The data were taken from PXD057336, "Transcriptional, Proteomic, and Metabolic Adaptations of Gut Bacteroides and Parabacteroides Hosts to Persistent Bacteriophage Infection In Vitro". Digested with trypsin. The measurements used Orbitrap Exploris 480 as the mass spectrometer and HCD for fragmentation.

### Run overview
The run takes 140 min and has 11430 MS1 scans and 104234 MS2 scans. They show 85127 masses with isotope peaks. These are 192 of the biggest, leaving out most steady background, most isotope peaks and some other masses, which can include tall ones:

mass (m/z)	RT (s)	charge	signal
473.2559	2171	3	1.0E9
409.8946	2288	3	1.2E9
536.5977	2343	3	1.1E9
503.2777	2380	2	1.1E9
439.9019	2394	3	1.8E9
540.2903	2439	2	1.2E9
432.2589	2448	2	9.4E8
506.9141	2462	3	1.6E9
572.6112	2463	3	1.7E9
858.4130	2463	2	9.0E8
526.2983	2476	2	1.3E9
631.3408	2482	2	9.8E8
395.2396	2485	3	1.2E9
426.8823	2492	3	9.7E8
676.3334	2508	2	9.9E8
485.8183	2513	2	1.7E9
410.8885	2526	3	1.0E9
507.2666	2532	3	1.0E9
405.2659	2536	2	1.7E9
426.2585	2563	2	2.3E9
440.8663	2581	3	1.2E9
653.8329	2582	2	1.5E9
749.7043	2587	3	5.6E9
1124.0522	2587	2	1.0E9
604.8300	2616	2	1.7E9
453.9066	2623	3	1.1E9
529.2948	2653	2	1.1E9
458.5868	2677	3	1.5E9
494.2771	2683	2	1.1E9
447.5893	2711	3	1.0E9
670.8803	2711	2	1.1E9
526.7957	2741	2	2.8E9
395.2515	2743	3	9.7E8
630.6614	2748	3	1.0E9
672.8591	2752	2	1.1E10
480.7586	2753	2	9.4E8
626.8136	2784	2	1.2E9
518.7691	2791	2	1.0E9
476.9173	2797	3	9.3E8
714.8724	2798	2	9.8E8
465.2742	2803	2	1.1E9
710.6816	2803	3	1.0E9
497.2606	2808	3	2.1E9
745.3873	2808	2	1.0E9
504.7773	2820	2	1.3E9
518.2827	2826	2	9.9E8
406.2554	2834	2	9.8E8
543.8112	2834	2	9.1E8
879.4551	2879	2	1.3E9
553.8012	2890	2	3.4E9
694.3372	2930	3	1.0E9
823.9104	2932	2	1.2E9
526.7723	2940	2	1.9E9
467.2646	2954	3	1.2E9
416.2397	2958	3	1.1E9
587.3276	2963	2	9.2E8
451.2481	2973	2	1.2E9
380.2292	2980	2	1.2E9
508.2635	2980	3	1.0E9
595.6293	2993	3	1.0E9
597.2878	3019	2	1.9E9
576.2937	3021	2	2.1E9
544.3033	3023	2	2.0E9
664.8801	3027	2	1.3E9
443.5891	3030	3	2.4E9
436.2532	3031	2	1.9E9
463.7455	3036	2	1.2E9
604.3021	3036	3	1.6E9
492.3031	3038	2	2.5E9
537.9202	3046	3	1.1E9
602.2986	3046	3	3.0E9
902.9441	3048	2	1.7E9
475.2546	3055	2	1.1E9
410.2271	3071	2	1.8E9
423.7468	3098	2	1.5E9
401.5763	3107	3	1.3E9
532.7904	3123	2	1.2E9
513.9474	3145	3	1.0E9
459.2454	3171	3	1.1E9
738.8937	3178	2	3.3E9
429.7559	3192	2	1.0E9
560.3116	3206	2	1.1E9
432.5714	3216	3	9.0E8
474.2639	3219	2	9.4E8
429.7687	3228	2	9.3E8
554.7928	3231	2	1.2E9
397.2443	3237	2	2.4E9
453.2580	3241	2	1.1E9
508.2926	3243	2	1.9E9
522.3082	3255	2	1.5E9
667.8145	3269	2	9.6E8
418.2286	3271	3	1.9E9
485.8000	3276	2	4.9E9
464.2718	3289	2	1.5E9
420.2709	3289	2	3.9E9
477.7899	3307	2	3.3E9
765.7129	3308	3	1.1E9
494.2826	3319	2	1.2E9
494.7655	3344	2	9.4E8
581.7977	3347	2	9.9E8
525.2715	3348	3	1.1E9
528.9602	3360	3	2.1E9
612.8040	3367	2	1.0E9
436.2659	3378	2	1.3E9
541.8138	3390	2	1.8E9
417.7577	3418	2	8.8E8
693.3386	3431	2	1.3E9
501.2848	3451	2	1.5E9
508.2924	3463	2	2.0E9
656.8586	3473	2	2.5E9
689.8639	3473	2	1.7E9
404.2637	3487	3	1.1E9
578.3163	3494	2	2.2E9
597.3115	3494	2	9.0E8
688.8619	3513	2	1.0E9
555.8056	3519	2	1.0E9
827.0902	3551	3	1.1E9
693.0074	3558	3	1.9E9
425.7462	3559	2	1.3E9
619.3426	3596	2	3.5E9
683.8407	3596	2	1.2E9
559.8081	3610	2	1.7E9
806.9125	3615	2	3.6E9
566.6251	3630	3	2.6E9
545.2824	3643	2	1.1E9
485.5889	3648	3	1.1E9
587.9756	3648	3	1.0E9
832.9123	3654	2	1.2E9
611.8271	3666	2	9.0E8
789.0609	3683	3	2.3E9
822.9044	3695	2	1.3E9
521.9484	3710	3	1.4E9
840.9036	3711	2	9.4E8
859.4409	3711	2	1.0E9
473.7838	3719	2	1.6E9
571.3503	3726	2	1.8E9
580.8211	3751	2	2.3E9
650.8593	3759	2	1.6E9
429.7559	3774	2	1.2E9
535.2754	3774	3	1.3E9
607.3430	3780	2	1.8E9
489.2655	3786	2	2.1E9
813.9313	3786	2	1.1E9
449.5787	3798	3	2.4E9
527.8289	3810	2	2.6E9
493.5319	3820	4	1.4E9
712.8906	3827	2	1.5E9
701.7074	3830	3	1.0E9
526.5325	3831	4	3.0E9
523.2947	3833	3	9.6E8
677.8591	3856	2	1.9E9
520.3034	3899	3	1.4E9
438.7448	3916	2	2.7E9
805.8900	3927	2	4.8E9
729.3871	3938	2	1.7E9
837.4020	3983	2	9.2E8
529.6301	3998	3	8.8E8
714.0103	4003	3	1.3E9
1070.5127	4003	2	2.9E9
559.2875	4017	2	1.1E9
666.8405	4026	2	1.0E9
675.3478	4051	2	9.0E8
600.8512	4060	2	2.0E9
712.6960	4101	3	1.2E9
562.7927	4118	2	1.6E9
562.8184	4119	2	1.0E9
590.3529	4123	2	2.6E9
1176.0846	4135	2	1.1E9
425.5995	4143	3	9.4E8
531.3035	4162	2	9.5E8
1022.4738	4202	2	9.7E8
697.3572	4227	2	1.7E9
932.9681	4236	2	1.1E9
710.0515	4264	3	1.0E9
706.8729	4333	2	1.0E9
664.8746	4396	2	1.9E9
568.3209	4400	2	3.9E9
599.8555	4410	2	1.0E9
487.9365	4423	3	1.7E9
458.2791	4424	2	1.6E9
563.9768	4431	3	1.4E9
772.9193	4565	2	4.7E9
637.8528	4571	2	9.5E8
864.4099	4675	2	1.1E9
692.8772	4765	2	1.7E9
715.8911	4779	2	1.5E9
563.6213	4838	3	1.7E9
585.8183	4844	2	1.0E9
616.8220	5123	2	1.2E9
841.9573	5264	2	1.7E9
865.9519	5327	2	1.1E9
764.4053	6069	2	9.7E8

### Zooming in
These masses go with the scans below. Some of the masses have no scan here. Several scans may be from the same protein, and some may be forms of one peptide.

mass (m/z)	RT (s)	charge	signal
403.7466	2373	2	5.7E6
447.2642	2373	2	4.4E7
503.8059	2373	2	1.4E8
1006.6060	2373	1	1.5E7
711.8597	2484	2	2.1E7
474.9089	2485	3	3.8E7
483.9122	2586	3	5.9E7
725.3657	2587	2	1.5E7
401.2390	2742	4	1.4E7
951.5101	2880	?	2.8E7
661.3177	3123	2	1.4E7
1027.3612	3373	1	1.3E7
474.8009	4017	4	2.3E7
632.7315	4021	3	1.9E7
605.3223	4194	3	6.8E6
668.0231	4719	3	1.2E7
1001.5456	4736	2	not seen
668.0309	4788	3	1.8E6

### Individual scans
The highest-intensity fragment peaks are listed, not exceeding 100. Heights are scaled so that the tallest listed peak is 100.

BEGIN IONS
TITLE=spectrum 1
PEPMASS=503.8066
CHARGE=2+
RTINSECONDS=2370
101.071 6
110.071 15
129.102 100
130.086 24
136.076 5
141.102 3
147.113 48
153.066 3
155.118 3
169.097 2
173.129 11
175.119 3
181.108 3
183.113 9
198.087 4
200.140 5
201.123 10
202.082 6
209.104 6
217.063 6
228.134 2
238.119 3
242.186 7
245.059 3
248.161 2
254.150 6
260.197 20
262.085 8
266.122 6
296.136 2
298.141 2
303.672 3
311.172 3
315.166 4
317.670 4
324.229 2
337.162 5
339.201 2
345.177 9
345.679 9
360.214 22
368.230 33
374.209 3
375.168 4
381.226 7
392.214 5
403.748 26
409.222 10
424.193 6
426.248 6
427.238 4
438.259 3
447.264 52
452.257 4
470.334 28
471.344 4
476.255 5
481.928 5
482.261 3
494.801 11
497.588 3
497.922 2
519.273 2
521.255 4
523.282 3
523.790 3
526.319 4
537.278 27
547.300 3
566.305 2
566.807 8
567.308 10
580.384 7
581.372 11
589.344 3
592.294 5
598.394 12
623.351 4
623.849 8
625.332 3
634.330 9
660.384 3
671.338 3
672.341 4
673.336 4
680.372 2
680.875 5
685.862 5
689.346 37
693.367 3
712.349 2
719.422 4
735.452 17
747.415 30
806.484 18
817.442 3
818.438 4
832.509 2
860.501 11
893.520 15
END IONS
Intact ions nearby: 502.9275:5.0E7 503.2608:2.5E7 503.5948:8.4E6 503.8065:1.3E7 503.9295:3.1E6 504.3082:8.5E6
Identified fragments:
- 147.113: y1 +K
- 260.197: y2 +I
- 470.334: y4 +PI
- 598.394: y5 +Q
- 735.452: y6 +H
- 368.230: y6++
- 806.484: y7 +A
- 403.748: y7++
- 893.520: y8 +S
- 447.264: y8++
- 201.123: b2 +LS
- 409.222: b4 +AH
- 537.278: b5 +Q
- 634.330: b6 +P
- 317.670: b6++
- 747.415: b7 +I
- 374.209: b7++
- 860.501: b8 +I
- 129.102: y1-H2O
- 130.086: y1-NH3
- 242.186: y2-H2O
- 581.372: y5-NH3
- 438.259: y8-H2O++
- 183.113: b2-H2O
- 254.150: b3-H2O
- 519.273: b5-H2O
- 173.129: a2
- 381.226: a4
- 719.422: a7
- 832.509: a8
- 494.801: prec-H2O++
- 181.108: internal-AH-CO
- 209.104: internal-AH
- 296.136: internal-SAH
- 324.229: internal-PII
- 337.162: internal-AHQ
- 339.201: internal-QPI
- 424.193: internal-SAHQ
- 101.071: immonium Q
- 110.071: immonium H
Best candidate: LSAHQPIIK
Probability correct: 99%
Source protein: Ion-translocating oxidoreductase complex subunit C (rsxC, A0A3E4KR04, Bacteroides intestinalis)
Further peaks fit a co-eluting peptide: M[Oxidation]NLSNLKPAEGSTK [z=3] - y2 248.161, b2 262.085, b3 375.168, y4 392.214, y5 521.255, y6 592.294, y7 689.346, y8 817.442

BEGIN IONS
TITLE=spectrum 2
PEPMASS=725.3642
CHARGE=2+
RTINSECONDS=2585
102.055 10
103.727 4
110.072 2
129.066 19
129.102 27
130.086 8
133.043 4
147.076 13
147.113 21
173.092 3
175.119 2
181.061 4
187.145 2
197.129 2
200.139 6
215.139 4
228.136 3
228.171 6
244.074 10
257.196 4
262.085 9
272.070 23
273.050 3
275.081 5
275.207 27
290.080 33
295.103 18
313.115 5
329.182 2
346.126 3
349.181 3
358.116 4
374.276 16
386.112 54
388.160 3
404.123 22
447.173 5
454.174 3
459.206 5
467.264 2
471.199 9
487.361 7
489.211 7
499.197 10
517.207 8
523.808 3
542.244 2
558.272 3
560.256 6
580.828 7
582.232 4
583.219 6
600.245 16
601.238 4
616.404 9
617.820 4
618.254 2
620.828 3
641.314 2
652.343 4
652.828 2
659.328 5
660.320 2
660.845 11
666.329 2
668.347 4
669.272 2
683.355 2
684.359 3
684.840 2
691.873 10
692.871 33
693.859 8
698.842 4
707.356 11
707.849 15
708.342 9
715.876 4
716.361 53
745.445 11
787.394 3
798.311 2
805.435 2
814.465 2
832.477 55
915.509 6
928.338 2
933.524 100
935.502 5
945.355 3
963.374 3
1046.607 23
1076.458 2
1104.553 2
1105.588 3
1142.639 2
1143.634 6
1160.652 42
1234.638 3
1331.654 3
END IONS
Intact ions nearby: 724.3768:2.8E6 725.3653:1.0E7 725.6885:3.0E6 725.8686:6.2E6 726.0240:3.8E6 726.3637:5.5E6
Identified fragments:
- 147.113: y1 +K
- 275.207: y2 +K
- 374.276: y3 +V
- 487.361: y4 +I
- 616.404: y5 +E
- 745.445: y6 +E
- 832.477: y7 +S
- 933.524: y8 +T
- 467.264: y8++
- 1046.607: y9 +L
- 523.808: y9++
- 1160.652: y10 +N
- 580.828: y10++
- 660.845: y11++ +C[Carbamidomethyl]
- 290.080: b2 +EC[Carbamidomethyl]
- 404.123: b3 +N
- 517.207: b4 +L
- 618.254: b5 +T
- 963.374: b8 +SEE
- 1076.458: b9 +I
- 129.102: y1-H2O
- 130.086: y1-NH3
- 257.196: y2-H2O
- 814.465: y7-H2O
- 915.509: y8-H2O
- 1142.639: y10-H2O
- 1143.634: y10-NH3
- 272.070: b2-H2O
- 386.112: b3-H2O
- 499.197: b4-H2O
- 600.245: b5-H2O
- 945.355: b8-H2O
- 102.055: a1
- 262.085: a2
- 489.211: a4
- 716.361: prec-H2O++
- 187.145: internal-LT-CO
- 197.129: internal-LT-H2O
- 200.139: internal-NL-CO
- 215.139: internal-LT
- 228.136: internal-NL
- 228.171: internal-VK
- 275.081: internal-C[Carbamidomethyl]N
- 329.182: internal-NLT
- 346.126: internal-SEE
- 447.173: internal-TSEE
- 459.206: internal-SEEI
- 133.043: immonium C(cam)
Best candidate: EC[Carbamidomethyl]NLTSEEIVKK
Probability correct: 99%
Source protein: Ion-translocating oxidoreductase complex subunit C (rsxC, A0A3E4KR04, Bacteroides intestinalis)

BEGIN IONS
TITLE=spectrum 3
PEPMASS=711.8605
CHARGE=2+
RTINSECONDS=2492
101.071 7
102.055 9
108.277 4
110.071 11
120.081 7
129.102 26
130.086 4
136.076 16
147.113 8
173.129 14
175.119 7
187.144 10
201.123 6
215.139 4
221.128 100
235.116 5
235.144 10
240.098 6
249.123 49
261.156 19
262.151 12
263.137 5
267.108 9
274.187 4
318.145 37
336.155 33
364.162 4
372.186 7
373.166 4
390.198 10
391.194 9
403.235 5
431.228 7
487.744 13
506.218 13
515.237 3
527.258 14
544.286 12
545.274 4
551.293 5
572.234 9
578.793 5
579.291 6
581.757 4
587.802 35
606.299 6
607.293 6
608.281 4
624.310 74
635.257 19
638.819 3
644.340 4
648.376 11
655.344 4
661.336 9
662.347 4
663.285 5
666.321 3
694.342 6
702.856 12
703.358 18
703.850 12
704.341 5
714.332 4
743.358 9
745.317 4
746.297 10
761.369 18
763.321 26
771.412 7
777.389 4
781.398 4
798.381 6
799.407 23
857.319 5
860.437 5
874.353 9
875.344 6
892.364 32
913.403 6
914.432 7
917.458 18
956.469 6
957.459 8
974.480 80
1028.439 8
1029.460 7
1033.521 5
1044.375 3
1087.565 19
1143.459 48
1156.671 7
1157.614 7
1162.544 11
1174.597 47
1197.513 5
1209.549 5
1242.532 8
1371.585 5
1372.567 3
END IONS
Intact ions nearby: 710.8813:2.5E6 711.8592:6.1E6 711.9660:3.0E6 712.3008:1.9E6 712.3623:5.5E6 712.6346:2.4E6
Identified fragments:
- 147.113: y1 +K
- 261.156: y2 +N
- 390.198: y3 +E
- 527.258: y4 +H
- 624.310: y5 +P
- 761.369: y6 +H
- 860.437: y7 +V
- 917.458: y8 +G
- 974.480: y9 +G
- 487.744: y9++
- 1087.565: y10 +I
- 544.286: y10++
- 1174.597: y11 +S
- 587.802: y11++
- 661.336: y12++ +F
- 249.123: b2 +TF
- 336.155: b3 +S
- 662.347: b7
- 799.407: b8 +H
- 1033.521: b10 +PH
- 129.102: y1-H2O
- 130.086: y1-NH3
- 372.186: y3-H2O
- 606.299: y5-H2O
- 743.358: y6-H2O
- 956.469: y9-H2O
- 957.459: y9-NH3
- 578.793: y11-H2O++
- 579.291: y11-NH3++
- 318.145: b3-H2O
- 431.228: b4-H2O
- 545.274: b6-H2O
- 644.340: b7-H2O
- 781.398: b8-H2O
- 221.128: a2
- 771.412: a8
- 702.856: prec-H2O++
- 173.129: internal-SI-CO
- 201.123: internal-SI
- 267.108: internal-HE
- 364.162: internal-PHE
- 102.055: immonium E
- 110.071: immonium H
- 120.081: immonium F
- 703.358: prec-H2O++ 13C
Best candidate: TFSIGGVHPHENK
Probability correct: 99%
Source protein: Ion-translocating oxidoreductase complex subunit C (rsxC, A0A3E4KR04, Bacteroides intestinalis)
Further peaks fit a co-eluting peptide: VYRESYDDDVEQEDESR [z=3] - y1 175.119, y2 262.151, b2 263.137, y3 391.194, y4 506.218, y6 763.321, b6 798.381, y7 892.364, b7 913.403, b9 1143.459, b10 1242.532

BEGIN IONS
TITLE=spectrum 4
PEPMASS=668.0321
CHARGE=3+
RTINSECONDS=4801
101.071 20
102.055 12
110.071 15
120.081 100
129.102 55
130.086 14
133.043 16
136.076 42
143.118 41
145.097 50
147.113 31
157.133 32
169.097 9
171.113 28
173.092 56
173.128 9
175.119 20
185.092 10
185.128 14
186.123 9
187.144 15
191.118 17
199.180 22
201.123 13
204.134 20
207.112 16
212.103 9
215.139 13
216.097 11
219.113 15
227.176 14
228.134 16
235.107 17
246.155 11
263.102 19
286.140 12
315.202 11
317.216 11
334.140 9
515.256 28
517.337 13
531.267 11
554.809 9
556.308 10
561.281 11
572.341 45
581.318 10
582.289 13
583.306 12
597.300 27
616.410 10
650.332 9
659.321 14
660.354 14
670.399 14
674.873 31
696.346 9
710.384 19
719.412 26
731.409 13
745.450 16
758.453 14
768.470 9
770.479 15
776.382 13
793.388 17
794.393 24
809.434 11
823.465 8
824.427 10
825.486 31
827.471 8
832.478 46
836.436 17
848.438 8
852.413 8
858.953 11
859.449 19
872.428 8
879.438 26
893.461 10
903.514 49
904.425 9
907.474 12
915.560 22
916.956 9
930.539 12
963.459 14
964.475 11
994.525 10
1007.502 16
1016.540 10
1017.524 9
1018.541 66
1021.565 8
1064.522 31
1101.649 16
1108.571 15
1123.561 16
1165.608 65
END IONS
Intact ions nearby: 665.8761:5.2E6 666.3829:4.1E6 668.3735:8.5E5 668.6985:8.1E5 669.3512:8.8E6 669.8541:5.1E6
Identified fragments:
- 147.113: y1 +K
- 572.341: y5
- 719.412: y6 +F
- 879.438: y7 +C[Carbamidomethyl]
- 1007.502: y9 +GA
- 1064.522: y10 +G
- 556.308: b6
- 768.470: b8 +IV
- 825.486: b9 +G
- 129.102: y1-H2O
- 130.086: y1-NH3
- 836.436: y17-H2O++
- 101.071: immonium Q
- 120.081: immonium F
- 133.043: immonium C(cam)
Best candidate: KIADAGIVGLGGAC[Carbamidomethyl]FPTQVK
Probability correct: 90%
Source protein: Ion-translocating oxidoreductase complex subunit C (rsxC, A0A3E4KR04, Bacteroides intestinalis)

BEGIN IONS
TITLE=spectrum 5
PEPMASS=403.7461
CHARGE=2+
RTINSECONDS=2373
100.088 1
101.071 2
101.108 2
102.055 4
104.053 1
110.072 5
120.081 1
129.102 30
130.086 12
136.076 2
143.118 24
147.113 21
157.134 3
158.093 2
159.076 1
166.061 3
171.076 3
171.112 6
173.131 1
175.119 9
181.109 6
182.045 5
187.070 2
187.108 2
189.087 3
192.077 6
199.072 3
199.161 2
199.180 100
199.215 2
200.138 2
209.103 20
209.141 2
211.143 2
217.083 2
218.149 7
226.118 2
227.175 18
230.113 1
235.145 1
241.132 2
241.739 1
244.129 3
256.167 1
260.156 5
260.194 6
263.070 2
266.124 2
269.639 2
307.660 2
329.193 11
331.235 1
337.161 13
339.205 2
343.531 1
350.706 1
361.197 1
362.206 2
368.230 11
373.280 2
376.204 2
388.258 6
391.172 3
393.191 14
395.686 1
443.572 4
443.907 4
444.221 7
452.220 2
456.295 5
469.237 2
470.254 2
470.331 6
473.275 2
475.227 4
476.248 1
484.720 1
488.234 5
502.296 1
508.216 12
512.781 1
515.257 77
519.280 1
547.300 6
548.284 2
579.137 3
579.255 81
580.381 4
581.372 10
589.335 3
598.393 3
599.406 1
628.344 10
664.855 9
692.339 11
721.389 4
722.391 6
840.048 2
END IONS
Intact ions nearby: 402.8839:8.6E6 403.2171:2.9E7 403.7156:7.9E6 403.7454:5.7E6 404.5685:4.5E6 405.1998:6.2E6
Against scan 1, this peptide measures about 200.12 Da lighter. The two peak together, so the shorter may have broken off the longer in the ion source. Shared peaks include scan 1's y1, y2, y4, y5 and y6++. Shifted by that mass: scan 1's b4 to 209.103 (b2 here), b5 to 337.161 (b3 here), b7 to 547.300 (b5 here).
Identified fragments:
- 147.113: y1 +K
- 260.194: y2 +I
- 373.280: y3 +I
- 470.331: y4 +P
- 598.393: y5 +Q
- 368.230: y6++ +H
- 209.103: b2 +AH
- 337.161: b3 +Q
- 547.300: b5 +PI
- 129.102: y1-H2O
- 130.086: y1-NH3
- 581.372: y5-NH3
- 181.109: a2
- 101.071: immonium Q
- 101.108: immonium K
- 110.072: immonium H
Best candidate: AHQPIIK
Probability correct: 99%
Source protein: Ion-translocating oxidoreductase complex subunit C (rsxC, A0A3E4KR04, Bacteroides intestinalis)

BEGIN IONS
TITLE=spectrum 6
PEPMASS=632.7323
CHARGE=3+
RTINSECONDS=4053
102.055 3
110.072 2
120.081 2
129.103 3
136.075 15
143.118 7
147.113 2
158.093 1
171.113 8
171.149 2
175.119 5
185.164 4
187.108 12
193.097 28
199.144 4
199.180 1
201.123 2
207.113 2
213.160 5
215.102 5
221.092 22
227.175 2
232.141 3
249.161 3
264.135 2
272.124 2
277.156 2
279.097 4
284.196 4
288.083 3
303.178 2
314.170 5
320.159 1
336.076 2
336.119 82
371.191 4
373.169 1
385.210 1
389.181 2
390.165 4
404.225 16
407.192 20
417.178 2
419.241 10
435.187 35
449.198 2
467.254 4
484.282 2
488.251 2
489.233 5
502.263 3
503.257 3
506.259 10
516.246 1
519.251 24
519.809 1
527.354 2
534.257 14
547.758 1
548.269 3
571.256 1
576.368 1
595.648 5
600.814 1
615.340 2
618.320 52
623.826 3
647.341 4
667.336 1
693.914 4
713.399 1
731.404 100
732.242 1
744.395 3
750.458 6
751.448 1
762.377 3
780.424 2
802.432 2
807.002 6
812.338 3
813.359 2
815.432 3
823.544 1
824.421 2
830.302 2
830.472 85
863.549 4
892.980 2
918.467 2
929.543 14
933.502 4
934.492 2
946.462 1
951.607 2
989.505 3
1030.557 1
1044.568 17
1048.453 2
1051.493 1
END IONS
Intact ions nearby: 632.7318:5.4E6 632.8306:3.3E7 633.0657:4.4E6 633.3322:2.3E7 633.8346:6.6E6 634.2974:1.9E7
Identified fragments:
- 147.113: y1 +K
- 527.354: y5
- 823.544: y8 +PAK
- 951.607: y10 +GA
- 693.914: y14++
- 750.458: y15++ +L
- 807.002: y16++ +L
- 863.549: y17++ +I
- 171.113: b2 +AV
- 284.196: b3 +I
- 129.103: y1-H2O
- 201.123: y2-NH3
- 143.118: a2
- 110.072: immonium H
Best candidate: AVILLGQHIGAPAKPIVAK
Probability correct: 45%
Also possible: AVILLGQHIGAPAKPLVAK - 45%
I/L variants: identical fragment masses.
Source protein: Ion-translocating oxidoreductase complex subunit C (rsxC, A0A3E4KR04, Bacteroides intestinalis)
Further peaks fit a co-eluting peptide: GYDVVIVDTAGR [z=2] - y1 175.119, b2 221.092, y2 232.141, y3 303.178, b3 336.119, y4 404.225, b4 435.187, y5 519.251, b5 534.257, y6 618.320, b6 647.341, y7 731.404, y8 830.472, y9 929.543, y10 1044.568

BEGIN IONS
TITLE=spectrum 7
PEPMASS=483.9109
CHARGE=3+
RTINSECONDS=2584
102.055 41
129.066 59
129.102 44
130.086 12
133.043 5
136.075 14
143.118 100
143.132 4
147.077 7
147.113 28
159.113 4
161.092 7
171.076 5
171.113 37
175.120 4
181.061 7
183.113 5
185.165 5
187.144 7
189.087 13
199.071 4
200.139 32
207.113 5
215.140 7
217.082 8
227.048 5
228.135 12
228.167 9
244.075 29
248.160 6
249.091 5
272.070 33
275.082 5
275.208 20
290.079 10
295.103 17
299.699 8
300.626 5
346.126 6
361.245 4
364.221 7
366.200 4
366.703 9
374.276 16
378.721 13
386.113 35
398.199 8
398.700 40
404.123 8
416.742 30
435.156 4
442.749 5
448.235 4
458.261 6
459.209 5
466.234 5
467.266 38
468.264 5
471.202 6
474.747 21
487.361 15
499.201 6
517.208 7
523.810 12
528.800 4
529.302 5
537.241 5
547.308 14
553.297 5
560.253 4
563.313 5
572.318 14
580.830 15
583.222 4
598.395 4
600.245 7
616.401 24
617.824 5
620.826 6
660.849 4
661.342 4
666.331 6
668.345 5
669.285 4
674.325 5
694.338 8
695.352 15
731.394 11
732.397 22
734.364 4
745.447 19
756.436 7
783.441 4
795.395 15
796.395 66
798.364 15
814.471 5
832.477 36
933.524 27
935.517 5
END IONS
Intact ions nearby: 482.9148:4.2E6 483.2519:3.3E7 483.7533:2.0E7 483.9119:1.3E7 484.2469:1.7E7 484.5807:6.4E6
The same neutral mass as scan 2, in a different charge state and at about the same time. Shared peaks include that scan's y5, y6, y7, y8, y8++, y9++, y10++ and y11++.
Identified fragments:
- 147.113: y1 +K
- 275.208: y2 +K
- 374.276: y3 +V
- 487.361: y4 +I
- 616.401: y5 +E
- 745.447: y6 +E
- 832.477: y7 +S
- 416.742: y7++
- 933.524: y8 +T
- 467.266: y8++
- 523.810: y9++ +L
- 580.830: y10++ +N
- 660.849: y11++ +C[Carbamidomethyl]
- 290.079: b2 +EC[Carbamidomethyl]
- 404.123: b3 +N
- 517.208: b4 +L
- 129.102: y1-H2O
- 130.086: y1-NH3
- 598.395: y5-H2O
- 299.699: y5-H2O++
- 364.221: y6-H2O++
- 814.471: y7-H2O
- 458.261: y8-H2O++
- 572.318: y10-NH3++
- 272.070: b2-H2O
- 386.113: b3-H2O
- 499.201: b4-H2O
- 600.245: b5-H2O
- 102.055: a1
- 346.126: internal-SEE
- 459.209: internal-SEEI
- 133.043: immonium C(cam)
Best candidate: EC[Carbamidomethyl]NLTSEEIVKK
Probability correct: 90%
Source protein: Ion-translocating oxidoreductase complex subunit C (rsxC, A0A3E4KR04, Bacteroides intestinalis)

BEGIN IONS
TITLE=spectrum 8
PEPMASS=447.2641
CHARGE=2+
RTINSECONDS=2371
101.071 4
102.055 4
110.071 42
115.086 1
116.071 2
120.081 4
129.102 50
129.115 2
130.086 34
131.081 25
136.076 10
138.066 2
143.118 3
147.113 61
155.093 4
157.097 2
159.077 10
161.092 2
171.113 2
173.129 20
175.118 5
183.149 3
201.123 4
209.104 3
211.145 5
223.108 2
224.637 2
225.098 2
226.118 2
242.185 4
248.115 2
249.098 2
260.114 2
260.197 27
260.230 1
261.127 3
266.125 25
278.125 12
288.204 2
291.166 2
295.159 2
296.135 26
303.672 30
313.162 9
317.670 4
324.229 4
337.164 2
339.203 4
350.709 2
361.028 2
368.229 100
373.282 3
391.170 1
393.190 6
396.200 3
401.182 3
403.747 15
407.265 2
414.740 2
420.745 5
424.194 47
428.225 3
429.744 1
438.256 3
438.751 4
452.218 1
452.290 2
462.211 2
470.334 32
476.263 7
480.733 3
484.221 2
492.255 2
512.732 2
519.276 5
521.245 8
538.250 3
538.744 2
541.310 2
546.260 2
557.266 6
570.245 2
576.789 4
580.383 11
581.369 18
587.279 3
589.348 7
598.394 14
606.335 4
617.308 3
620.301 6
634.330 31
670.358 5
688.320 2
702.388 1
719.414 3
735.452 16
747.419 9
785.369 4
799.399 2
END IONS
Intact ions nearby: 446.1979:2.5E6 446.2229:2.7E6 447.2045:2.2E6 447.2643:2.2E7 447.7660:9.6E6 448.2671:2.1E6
Relative to scan 5, the neutral mass is about 87.04 Da heavier. The two peak together, so the shorter may have broken off the longer in the ion source. Recurring here: that scan's y1, y2, y3, y4, y5 and y6++. Shifted by that mass: that scan's b2 to 296.135 (b3 here), b3 to 424.194 (b4 here), b5 to 634.330 (b6 here).
Identified fragments:
- 147.113: y1 +K
- 260.197: y2 +I
- 373.282: y3 +I
- 470.334: y4 +P
- 598.394: y5 +Q
- 735.452: y6 +H
- 368.229: y6++
- 403.747: y7++ +A
- 159.077: b2 +SA
- 296.135: b3 +H
- 424.194: b4 +Q
- 521.245: b5 +P
- 261.127: b5++
- 634.330: b6 +I
- 317.670: b6++
- 747.419: b7 +I
- 129.102: y1-H2O
- 130.086: y1-NH3
- 242.185: y2-H2O
- 581.369: y5-NH3
- 278.125: b3-H2O
- 617.308: b6-NH3
- 131.081: a2
- 396.200: a4
- 606.335: a6
- 438.256: prec-H2O++
- 438.751: prec-NH3++
- 183.149: internal-PI-CO
- 209.104: internal-AH
- 211.145: internal-PI
- 226.118: internal-QP
- 266.125: internal-HQ
- 324.229: internal-PII
- 337.164: internal-AHQ
- 339.203: internal-QPI
- 452.290: internal-QPII
- 476.263: internal-HQPI
- 101.071: immonium Q
- 110.071: immonium H
Best candidate: SAHQPIIK
Probability correct: 99%
Source protein: Ion-translocating oxidoreductase complex subunit C (rsxC, A0A3E4KR04, Bacteroides intestinalis)

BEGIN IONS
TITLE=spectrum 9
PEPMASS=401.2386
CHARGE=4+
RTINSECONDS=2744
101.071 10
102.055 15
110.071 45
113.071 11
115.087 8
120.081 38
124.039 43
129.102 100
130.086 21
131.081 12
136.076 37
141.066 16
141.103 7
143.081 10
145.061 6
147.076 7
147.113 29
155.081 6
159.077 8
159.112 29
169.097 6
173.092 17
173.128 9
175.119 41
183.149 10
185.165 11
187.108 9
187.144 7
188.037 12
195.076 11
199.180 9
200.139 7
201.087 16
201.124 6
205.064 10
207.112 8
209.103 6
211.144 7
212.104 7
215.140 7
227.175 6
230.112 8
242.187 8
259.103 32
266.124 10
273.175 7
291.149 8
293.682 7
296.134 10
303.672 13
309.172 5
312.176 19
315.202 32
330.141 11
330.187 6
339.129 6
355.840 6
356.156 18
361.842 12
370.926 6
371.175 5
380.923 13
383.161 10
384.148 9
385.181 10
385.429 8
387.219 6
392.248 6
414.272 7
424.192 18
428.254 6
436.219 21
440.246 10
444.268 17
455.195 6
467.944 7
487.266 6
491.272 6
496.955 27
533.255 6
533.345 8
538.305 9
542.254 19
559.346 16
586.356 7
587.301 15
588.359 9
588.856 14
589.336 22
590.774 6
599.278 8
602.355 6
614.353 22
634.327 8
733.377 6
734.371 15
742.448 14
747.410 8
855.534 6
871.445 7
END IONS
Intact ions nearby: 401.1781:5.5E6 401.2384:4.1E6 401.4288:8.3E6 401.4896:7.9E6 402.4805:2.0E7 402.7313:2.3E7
Compared with scan 1, the neutral mass is about 595.33 Da heavier. Shared peaks include scan 1's b2, b6, b7 and y1. Moved by the same mass: that scan's y2 to 855.534 (y8 here).
Identified fragments:
- 147.113: y1 +K
- 315.202: y3 +PA
- 414.272: y4 +V
- 614.353: y6 +AE
- 742.448: y7 +K
- 855.534: y8 +I
- 533.345: y10++ +PI
- 444.268: y12+++ +HQ
- 467.944: y13+++ +A
- 496.955: y14+++ +S
- 201.124: b2 +LS
- 634.327: b6
- 747.410: b7 +I
- 129.102: y1-H2O
- 130.086: y1-NH3
- 200.139: y2-H2O
- 588.359: y11-H2O++
- 588.856: y11-NH3++
- 173.128: a2
- 296.134: internal-SAH
- 424.192: internal-SAHQ
- 428.254: internal-KAEV
- 101.071: immonium Q
- 102.055: immonium E
- 110.071: immonium H
Best candidate: LSAHQPIIKAEVPAK
Probability correct: 99%
Source protein: Ion-translocating oxidoreductase complex subunit C (rsxC, A0A3E4KR04, Bacteroides intestinalis)

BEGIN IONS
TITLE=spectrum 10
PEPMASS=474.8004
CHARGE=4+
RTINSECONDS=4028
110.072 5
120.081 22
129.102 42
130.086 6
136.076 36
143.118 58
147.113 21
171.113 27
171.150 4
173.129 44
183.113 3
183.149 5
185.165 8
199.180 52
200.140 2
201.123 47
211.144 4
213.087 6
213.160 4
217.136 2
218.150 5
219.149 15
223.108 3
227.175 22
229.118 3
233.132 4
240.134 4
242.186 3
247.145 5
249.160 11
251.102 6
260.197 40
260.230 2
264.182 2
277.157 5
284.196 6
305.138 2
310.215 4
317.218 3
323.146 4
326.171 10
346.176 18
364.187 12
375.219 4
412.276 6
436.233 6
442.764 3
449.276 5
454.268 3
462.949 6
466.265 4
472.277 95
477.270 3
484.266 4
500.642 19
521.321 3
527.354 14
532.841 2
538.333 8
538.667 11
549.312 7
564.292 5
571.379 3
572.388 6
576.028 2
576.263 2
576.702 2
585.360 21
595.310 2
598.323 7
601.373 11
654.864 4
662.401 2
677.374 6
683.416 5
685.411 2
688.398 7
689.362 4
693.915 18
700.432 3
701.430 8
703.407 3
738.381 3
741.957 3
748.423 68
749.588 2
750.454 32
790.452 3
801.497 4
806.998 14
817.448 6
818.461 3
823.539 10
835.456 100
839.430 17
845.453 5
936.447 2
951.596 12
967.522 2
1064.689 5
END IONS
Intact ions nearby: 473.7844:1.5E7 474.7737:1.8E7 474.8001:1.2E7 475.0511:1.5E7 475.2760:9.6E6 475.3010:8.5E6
Identified fragments:
- 147.113: y1 +K
- 218.150: y2 +A
- 317.218: y3 +V
- 527.354: y5 +PI
- 264.182: y5++
- 823.539: y8 +PAK
- 412.276: y8++
- 951.596: y10 +GA
- 1064.689: y11 +I
- 532.841: y11++
- 601.373: y12++ +H
- 693.915: y14++ +GQ
- 462.949: y14+++
- 750.454: y15++ +L
- 500.642: y15+++
- 806.998: y16++ +L
- 538.333: y16+++
- 576.028: y17+++ +I
- 171.113: b2 +AV
- 284.196: b3 +I
- 685.411: b14++
- 129.102: y1-H2O
- 130.086: y1-NH3
- 200.140: y2-H2O
- 201.123: y2-NH3
- 143.118: a2
- 240.134: internal-APA
- 310.215: internal-PIV
- 323.146: internal-GQH
- 436.233: internal-LGQH
- 110.072: immonium H
- 538.667: y16+++ 13C
Best candidate: AVILLGQHIGAPAKPIVAK
Probability correct: 50%
Also possible: AVILLGQHIGAPAKPLVAK - 50%
I/L variants: identical fragment masses.
Source protein: Ion-translocating oxidoreductase complex subunit C (rsxC, A0A3E4KR04, Bacteroides intestinalis)
Further peaks fit a co-eluting peptide: ISYIPDIK [z=2] - y2 260.197, b3 364.187, y4 472.277, b4 477.270, y5 585.360, y6 748.423, y7 835.456

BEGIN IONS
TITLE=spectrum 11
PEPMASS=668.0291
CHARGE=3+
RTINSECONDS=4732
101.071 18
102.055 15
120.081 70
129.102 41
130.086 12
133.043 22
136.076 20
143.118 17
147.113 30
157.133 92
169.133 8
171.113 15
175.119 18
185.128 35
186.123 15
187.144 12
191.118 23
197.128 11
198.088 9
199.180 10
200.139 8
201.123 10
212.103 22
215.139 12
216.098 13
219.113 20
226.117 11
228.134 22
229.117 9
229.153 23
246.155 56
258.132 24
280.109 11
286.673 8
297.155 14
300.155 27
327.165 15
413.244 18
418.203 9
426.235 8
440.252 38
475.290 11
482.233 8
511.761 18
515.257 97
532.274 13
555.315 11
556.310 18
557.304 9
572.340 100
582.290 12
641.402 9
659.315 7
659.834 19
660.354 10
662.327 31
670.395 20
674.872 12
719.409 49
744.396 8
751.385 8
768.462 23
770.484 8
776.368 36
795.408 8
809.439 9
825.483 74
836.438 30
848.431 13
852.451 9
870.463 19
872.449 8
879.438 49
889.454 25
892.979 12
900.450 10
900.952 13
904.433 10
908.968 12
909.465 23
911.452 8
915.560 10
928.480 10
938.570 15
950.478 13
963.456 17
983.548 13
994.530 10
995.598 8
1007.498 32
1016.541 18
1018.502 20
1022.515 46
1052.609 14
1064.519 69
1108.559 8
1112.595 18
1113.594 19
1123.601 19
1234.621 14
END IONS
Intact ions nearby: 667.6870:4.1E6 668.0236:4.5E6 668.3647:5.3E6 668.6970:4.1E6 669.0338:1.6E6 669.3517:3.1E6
Same precursor as scan 4. Shared peaks include that scan's b8, b9, y1, y5, y6, y7, y9 and y10.
Identified fragments:
- 147.113: y1 +K
- 475.290: y4 +TQV
- 572.340: y5 +P
- 286.673: y5++
- 719.409: y6 +F
- 879.438: y7 +C[Carbamidomethyl]
- 950.478: y8 +A
- 1007.498: y9 +G
- 1064.519: y10 +G
- 1234.621: y12 +GL
- 556.310: b6
- 768.462: b8 +IV
- 825.483: b9 +G
- 413.244: b9++
- 938.570: b10 +L
- 1052.609: b12 +GG
- 129.102: y1-H2O
- 130.086: y1-NH3
- 229.153: y2-NH3
- 555.315: y5-NH3
- 228.134: internal-GLG
- 300.155: internal-IAD
- 327.165: internal-PTQ
- 426.235: internal-PTQV
- 101.071: immonium Q
- 120.081: immonium F
- 133.043: immonium C(cam)
Best candidate: KIADAGIVGLGGAC[Carbamidomethyl]FPTQVK
Probability correct: 99%
Source protein: Ion-translocating oxidoreductase complex subunit C (rsxC, A0A3E4KR04, Bacteroides intestinalis)

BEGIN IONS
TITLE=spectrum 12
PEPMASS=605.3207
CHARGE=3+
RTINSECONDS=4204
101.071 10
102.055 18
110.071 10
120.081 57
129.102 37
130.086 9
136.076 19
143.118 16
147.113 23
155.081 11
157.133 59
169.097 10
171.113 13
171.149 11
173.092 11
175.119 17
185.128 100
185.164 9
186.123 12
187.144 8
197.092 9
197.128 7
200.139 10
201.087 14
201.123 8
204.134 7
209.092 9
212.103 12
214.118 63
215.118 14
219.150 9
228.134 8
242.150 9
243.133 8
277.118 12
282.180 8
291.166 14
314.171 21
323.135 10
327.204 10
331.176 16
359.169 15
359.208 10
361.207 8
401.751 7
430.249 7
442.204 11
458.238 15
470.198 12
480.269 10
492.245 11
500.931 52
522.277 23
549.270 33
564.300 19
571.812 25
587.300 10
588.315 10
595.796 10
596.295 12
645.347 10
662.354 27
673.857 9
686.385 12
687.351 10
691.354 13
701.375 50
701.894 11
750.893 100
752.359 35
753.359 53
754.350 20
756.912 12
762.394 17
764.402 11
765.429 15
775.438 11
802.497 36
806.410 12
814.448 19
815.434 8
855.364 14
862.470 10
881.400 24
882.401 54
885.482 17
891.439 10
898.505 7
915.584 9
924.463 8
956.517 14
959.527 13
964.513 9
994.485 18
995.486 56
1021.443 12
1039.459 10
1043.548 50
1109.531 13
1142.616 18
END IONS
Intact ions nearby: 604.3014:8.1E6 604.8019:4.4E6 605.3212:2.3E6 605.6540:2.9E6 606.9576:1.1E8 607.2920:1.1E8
Identified fragments:
- 147.113: y1 +K
- 204.134: y2 +G
- 291.166: y3 +S
- 564.300: y6 +SSV
- 814.448: y8 +IH
- 885.482: y9 +A
- 956.517: y10 +A
- 1043.548: y11 +S
- 522.277: y11++
- 1142.616: y12 +V
- 571.812: y12++
- 645.347: y13++ +F
- 673.857: y14++ +G
- 750.893: y16++ +PG
- 500.931: y16+++
- 185.128: b2 +IA
- 314.171: b3 +E
- 762.394: b16++
- 129.102: y1-H2O
- 130.086: y1-NH3
- 186.123: y2-H2O
- 806.410: y17-H2O++
- 157.133: a2
- 212.103: internal-PGG
- 359.169: internal-PGGF
- 458.238: internal-PGGFV
- 102.055: immonium E
- 110.071: immonium H
- 120.081: immonium F
Best candidate: IAEPGGFVSAAIHSSVSGK
Probability correct: 99%
Source protein: Ion-translocating oxidoreductase complex subunit C (rsxC, A0A3E4KR04, Bacteroides intestinalis)

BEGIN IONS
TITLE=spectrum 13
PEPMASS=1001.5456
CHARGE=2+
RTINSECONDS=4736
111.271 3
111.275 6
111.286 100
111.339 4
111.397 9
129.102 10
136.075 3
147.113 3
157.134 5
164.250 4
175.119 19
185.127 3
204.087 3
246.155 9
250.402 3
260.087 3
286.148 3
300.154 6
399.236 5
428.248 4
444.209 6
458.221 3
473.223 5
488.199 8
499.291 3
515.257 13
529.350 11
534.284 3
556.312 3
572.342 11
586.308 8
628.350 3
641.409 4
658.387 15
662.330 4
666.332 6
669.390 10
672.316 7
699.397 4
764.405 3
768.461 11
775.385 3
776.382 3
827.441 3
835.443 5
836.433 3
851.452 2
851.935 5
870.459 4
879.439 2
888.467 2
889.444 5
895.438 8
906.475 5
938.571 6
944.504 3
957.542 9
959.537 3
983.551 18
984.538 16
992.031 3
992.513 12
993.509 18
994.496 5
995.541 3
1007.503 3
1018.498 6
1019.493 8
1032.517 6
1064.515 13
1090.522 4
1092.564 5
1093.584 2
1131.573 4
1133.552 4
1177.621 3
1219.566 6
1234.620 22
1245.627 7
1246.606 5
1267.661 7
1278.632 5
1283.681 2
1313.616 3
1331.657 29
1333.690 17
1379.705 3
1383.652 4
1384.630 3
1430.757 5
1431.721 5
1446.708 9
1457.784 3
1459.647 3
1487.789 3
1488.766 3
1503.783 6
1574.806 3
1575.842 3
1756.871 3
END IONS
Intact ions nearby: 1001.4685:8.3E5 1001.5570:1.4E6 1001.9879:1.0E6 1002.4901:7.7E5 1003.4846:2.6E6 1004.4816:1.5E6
The same neutral mass as scan 4, in a different charge state. The peaks in common include that scan's b6, b8, y1, y5, y7, y9 and y10.
Identified fragments:
- 147.113: y1 +K
- 572.342: y5
- 879.439: y7 +C[Carbamidomethyl]F
- 1007.503: y9 +GA
- 1064.515: y10 +G
- 1177.621: y11 +L
- 1234.620: y12 +G
- 1333.690: y13 +V
- 1503.783: y15 +GI
- 1574.806: y16 +A
- 428.248: b4
- 499.291: b5 +A
- 556.312: b6 +G
- 669.390: b7 +I
- 768.461: b8 +V
- 938.571: b10 +GL
- 1283.681: b14
- 1430.757: b15 +F
- 764.405: b16++ +P
- 1756.871: b18 +TQ
- 129.102: y1-H2O
- 836.433: y17-H2O++
- 870.459: b18-NH3++
Best candidate: KIADAGIVGLGGAC[Carbamidomethyl]FPTQVK
Probability correct: 99%
Source protein: Ion-translocating oxidoreductase complex subunit C (rsxC, A0A3E4KR04, Bacteroides intestinalis)
Further peaks fit a co-eluting peptide: AIDLTNKNIELNFPGDAR [z=2] - y1 175.119, b2 185.127, y2 246.155, b3 300.154, y5 515.257, y6 662.330, b9 983.551, y9 1018.498, y10 1131.573, y11 1245.627

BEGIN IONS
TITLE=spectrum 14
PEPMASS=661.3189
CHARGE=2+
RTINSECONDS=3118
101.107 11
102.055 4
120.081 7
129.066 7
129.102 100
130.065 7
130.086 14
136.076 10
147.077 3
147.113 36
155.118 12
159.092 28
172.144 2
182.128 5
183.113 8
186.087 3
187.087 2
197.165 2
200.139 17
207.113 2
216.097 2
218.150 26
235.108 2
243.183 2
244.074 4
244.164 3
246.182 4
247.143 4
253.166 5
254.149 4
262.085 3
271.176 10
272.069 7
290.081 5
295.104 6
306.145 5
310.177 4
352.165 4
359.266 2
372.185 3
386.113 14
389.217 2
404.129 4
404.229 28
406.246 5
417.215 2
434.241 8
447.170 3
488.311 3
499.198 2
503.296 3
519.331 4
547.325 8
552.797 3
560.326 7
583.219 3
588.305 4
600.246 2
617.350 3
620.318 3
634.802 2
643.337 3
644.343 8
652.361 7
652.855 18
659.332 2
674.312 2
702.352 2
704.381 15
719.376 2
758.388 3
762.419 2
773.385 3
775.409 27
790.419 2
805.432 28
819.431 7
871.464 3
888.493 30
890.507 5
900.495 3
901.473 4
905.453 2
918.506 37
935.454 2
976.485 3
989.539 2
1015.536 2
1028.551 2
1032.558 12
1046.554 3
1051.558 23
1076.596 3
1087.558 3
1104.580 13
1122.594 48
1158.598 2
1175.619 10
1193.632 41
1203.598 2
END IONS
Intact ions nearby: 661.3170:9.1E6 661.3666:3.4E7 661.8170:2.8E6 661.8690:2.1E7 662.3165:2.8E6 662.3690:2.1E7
Against scan 7, this peptide measures about 128.09 Da lighter. Recurring here: that scan's b2 and y1. Moved by the same mass: that scan's y3 to 246.182 (y2 here), y4 to 359.266 (y3 here), y5 to 488.311 (y4 here), y6 to 617.350 (y5 here), y7 to 704.381 (y6 here).
Identified fragments:
- 147.113: y1 +K
- 246.182: y2 +V
- 359.266: y3 +I
- 488.311: y4 +E
- 617.350: y5 +E
- 704.381: y6 +S
- 805.432: y7 +T
- 918.506: y8 +L
- 1032.558: y9 +N
- 290.081: b2 +EC[Carbamidomethyl]
- 129.102: y1-H2O
- 130.086: y1-NH3
- 900.495: y8-H2O
- 1015.536: y9-NH3
- 272.069: b2-H2O
- 386.113: b3-H2O
- 499.198: b4-H2O
- 600.246: b5-H2O
- 102.055: a1
- 262.085: a2
- 447.170: internal-TSEE
- 101.107: immonium K
Best candidate: EC[Carbamidomethyl]NLTSEEIVK
Probability correct: 99%
Source protein: Ion-translocating oxidoreductase complex subunit C (rsxC, A0A3E4KR04, Bacteroides intestinalis)
Further peaks fit a co-eluting peptide: KAAYLNTGVWAK [z=2] - b2 200.139, y2 218.150, b3 271.176, y3 404.229, b4 434.241, y4 503.296, b5 547.325, b7 762.419, y7 775.409, b8 819.431, y8 888.493, y9 1051.558, b10 1104.580, y10 1122.594, b11 1175.619, y11 1193.632

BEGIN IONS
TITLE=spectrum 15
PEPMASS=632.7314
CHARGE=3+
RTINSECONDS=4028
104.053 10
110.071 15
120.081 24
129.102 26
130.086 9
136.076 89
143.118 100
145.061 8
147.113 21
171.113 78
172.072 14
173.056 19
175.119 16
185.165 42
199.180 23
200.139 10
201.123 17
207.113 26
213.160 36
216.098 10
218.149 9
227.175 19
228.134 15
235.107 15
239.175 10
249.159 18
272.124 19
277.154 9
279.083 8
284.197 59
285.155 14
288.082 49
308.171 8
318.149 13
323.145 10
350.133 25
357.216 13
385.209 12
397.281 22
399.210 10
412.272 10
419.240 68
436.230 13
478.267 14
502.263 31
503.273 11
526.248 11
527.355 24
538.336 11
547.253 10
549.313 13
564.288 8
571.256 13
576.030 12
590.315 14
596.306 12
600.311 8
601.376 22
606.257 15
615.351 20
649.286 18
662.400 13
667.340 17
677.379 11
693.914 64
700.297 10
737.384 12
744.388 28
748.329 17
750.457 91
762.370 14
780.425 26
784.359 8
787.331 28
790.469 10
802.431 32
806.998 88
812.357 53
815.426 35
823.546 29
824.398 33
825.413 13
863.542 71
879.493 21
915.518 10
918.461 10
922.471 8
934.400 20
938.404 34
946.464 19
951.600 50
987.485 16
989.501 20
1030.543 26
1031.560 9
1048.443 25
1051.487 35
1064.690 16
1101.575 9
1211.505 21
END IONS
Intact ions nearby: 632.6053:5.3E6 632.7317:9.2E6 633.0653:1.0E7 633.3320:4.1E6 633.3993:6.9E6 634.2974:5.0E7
Identified fragments:
- 147.113: y1 +K
- 218.149: y2 +A
- 527.355: y5 +PIV
- 823.546: y8 +PAK
- 412.272: y8++
- 951.600: y10 +GA
- 1064.690: y11 +I
- 601.376: y12++ +H
- 693.914: y14++ +GQ
- 750.457: y15++ +L
- 806.998: y16++ +L
- 538.336: y16+++
- 863.542: y17++ +I
- 576.030: y17+++
- 171.113: b2 +AV
- 284.197: b3 +I
- 397.281: b4 +L
- 129.102: y1-H2O
- 130.086: y1-NH3
- 200.139: y2-H2O
- 201.123: y2-NH3
- 143.118: a2
- 308.171: internal-HIG
- 323.145: internal-GQH
- 436.230: internal-LGQH
- 110.071: immonium H
Best candidate: AVILLGQHIGAPAKPIVAK
Probability correct: 50%
Also possible: AVILLGQHIGAPAKPLVAK - 50%
I/L variants: identical fragment masses.
Source protein: Ion-translocating oxidoreductase complex subunit C (rsxC, A0A3E4KR04, Bacteroides intestinalis)
Further peaks fit a co-eluting peptide: DGDIGNIYNFSEGDHSR [z=3] - b2 173.056, y1 175.119, b3 288.082, y3 399.210, y5 571.256, y6 700.297, y7 787.331, y8 934.400, y9 1048.443, y10 1211.505

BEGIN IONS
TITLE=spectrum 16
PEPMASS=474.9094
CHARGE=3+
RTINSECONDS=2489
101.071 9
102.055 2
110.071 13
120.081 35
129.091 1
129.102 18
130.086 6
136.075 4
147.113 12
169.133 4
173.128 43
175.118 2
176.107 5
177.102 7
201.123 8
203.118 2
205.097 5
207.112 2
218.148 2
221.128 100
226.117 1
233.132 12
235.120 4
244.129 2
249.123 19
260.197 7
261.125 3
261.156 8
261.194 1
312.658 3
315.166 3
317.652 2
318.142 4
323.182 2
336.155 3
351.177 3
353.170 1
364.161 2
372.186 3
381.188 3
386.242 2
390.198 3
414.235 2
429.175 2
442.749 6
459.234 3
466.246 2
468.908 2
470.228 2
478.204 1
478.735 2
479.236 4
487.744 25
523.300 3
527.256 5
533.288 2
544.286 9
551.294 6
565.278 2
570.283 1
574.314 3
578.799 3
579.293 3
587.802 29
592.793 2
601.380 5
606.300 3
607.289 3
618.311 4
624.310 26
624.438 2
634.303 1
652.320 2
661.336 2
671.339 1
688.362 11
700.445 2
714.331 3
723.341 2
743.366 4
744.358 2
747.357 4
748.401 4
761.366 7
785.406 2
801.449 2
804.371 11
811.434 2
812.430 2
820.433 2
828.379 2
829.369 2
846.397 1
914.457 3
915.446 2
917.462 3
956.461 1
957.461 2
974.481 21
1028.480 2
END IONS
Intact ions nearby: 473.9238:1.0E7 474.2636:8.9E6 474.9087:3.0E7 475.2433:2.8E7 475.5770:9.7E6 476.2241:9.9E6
The same neutral mass as scan 3, in a different charge state and at about the same time. The peaks in common include scan 3's y5, y6, y8, y9, y9++, y10++, y11++ and y12++.
Identified fragments:
- 147.113: y1 +K
- 261.156: y2 +N
- 390.198: y3 +E
- 527.256: y4 +H
- 624.310: y5 +P
- 312.658: y5++
- 761.366: y6 +H
- 381.188: y6++
- 917.462: y8 +GV
- 459.234: y8++
- 974.481: y9 +G
- 487.744: y9++
- 544.286: y10++ +I
- 587.802: y11++ +S
- 661.336: y12++ +F
- 249.123: b2 +TF
- 336.155: b3 +S
- 129.102: y1-H2O
- 130.086: y1-NH3
- 244.129: y2-NH3
- 372.186: y3-H2O
- 606.300: y5-H2O
- 607.289: y5-NH3
- 956.461: y9-H2O
- 957.461: y9-NH3
- 478.735: y9-H2O++
- 479.236: y9-NH3++
- 578.799: y11-H2O++
- 579.293: y11-NH3++
- 318.142: b3-H2O
- 221.128: a2
- 468.908: prec-H2O+++
- 173.128: internal-SI-CO
- 201.123: internal-SI
- 235.120: internal-HP
- 315.166: internal-SIGG
- 351.177: internal-GGVH
- 364.161: internal-PHE
- 478.204: internal-PHEN
- 102.055: immonium E
- 110.071: immonium H
- 120.081: immonium F
Best candidate: TFSIGGVHPHENK
Probability correct: 99%
Source protein: Ion-translocating oxidoreductase complex subunit C (rsxC, A0A3E4KR04, Bacteroides intestinalis)

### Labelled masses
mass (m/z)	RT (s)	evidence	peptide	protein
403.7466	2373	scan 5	AHQPIIK	rsxC
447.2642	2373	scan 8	SAHQPIIK	rsxC
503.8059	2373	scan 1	LSAHQPIIK	rsxC
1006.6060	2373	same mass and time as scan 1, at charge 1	LSAHQPIIK	rsxC
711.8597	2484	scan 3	TFSIGGVHPHENK	rsxC
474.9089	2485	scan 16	TFSIGGVHPHENK	rsxC
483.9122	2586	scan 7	EC[Carbamidomethyl]NLTSEEIVKK	rsxC
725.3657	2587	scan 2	EC[Carbamidomethyl]NLTSEEIVKK	rsxC
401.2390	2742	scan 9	LSAHQPIIKAEVPAK	rsxC
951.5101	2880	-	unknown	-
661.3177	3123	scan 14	EC[Carbamidomethyl]NLTSEEIVK	rsxC
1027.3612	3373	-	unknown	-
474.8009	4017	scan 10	AVILLGQHIGAPAKPIVAK (I or L uncertain)	rsxC
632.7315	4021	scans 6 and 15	AVILLGQHIGAPAKPIVAK (I or L uncertain)	rsxC
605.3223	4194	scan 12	IAEPGGFVSAAIHSSVSGK	rsxC
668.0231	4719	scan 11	KIADAGIVGLGGAC[Carbamidomethyl]FPTQVK	rsxC
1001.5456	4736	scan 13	KIADAGIVGLGGAC[Carbamidomethyl]FPTQVK	rsxC
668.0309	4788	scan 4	KIADAGIVGLGGAC[Carbamidomethyl]FPTQVK	rsxC

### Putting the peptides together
- Scans 1, 2, 3, 4, 5, 6, 7, 8, 9, 10, 11, 12, 13, 14, 15 and 16: 10 peptides of Ion-translocating oxidoreductase complex subunit C (rsxC, A0A3E4KR04, Bacteroides intestinalis). These scans cover residues 4-50, 60-78 and 118-148 of its 445 residues.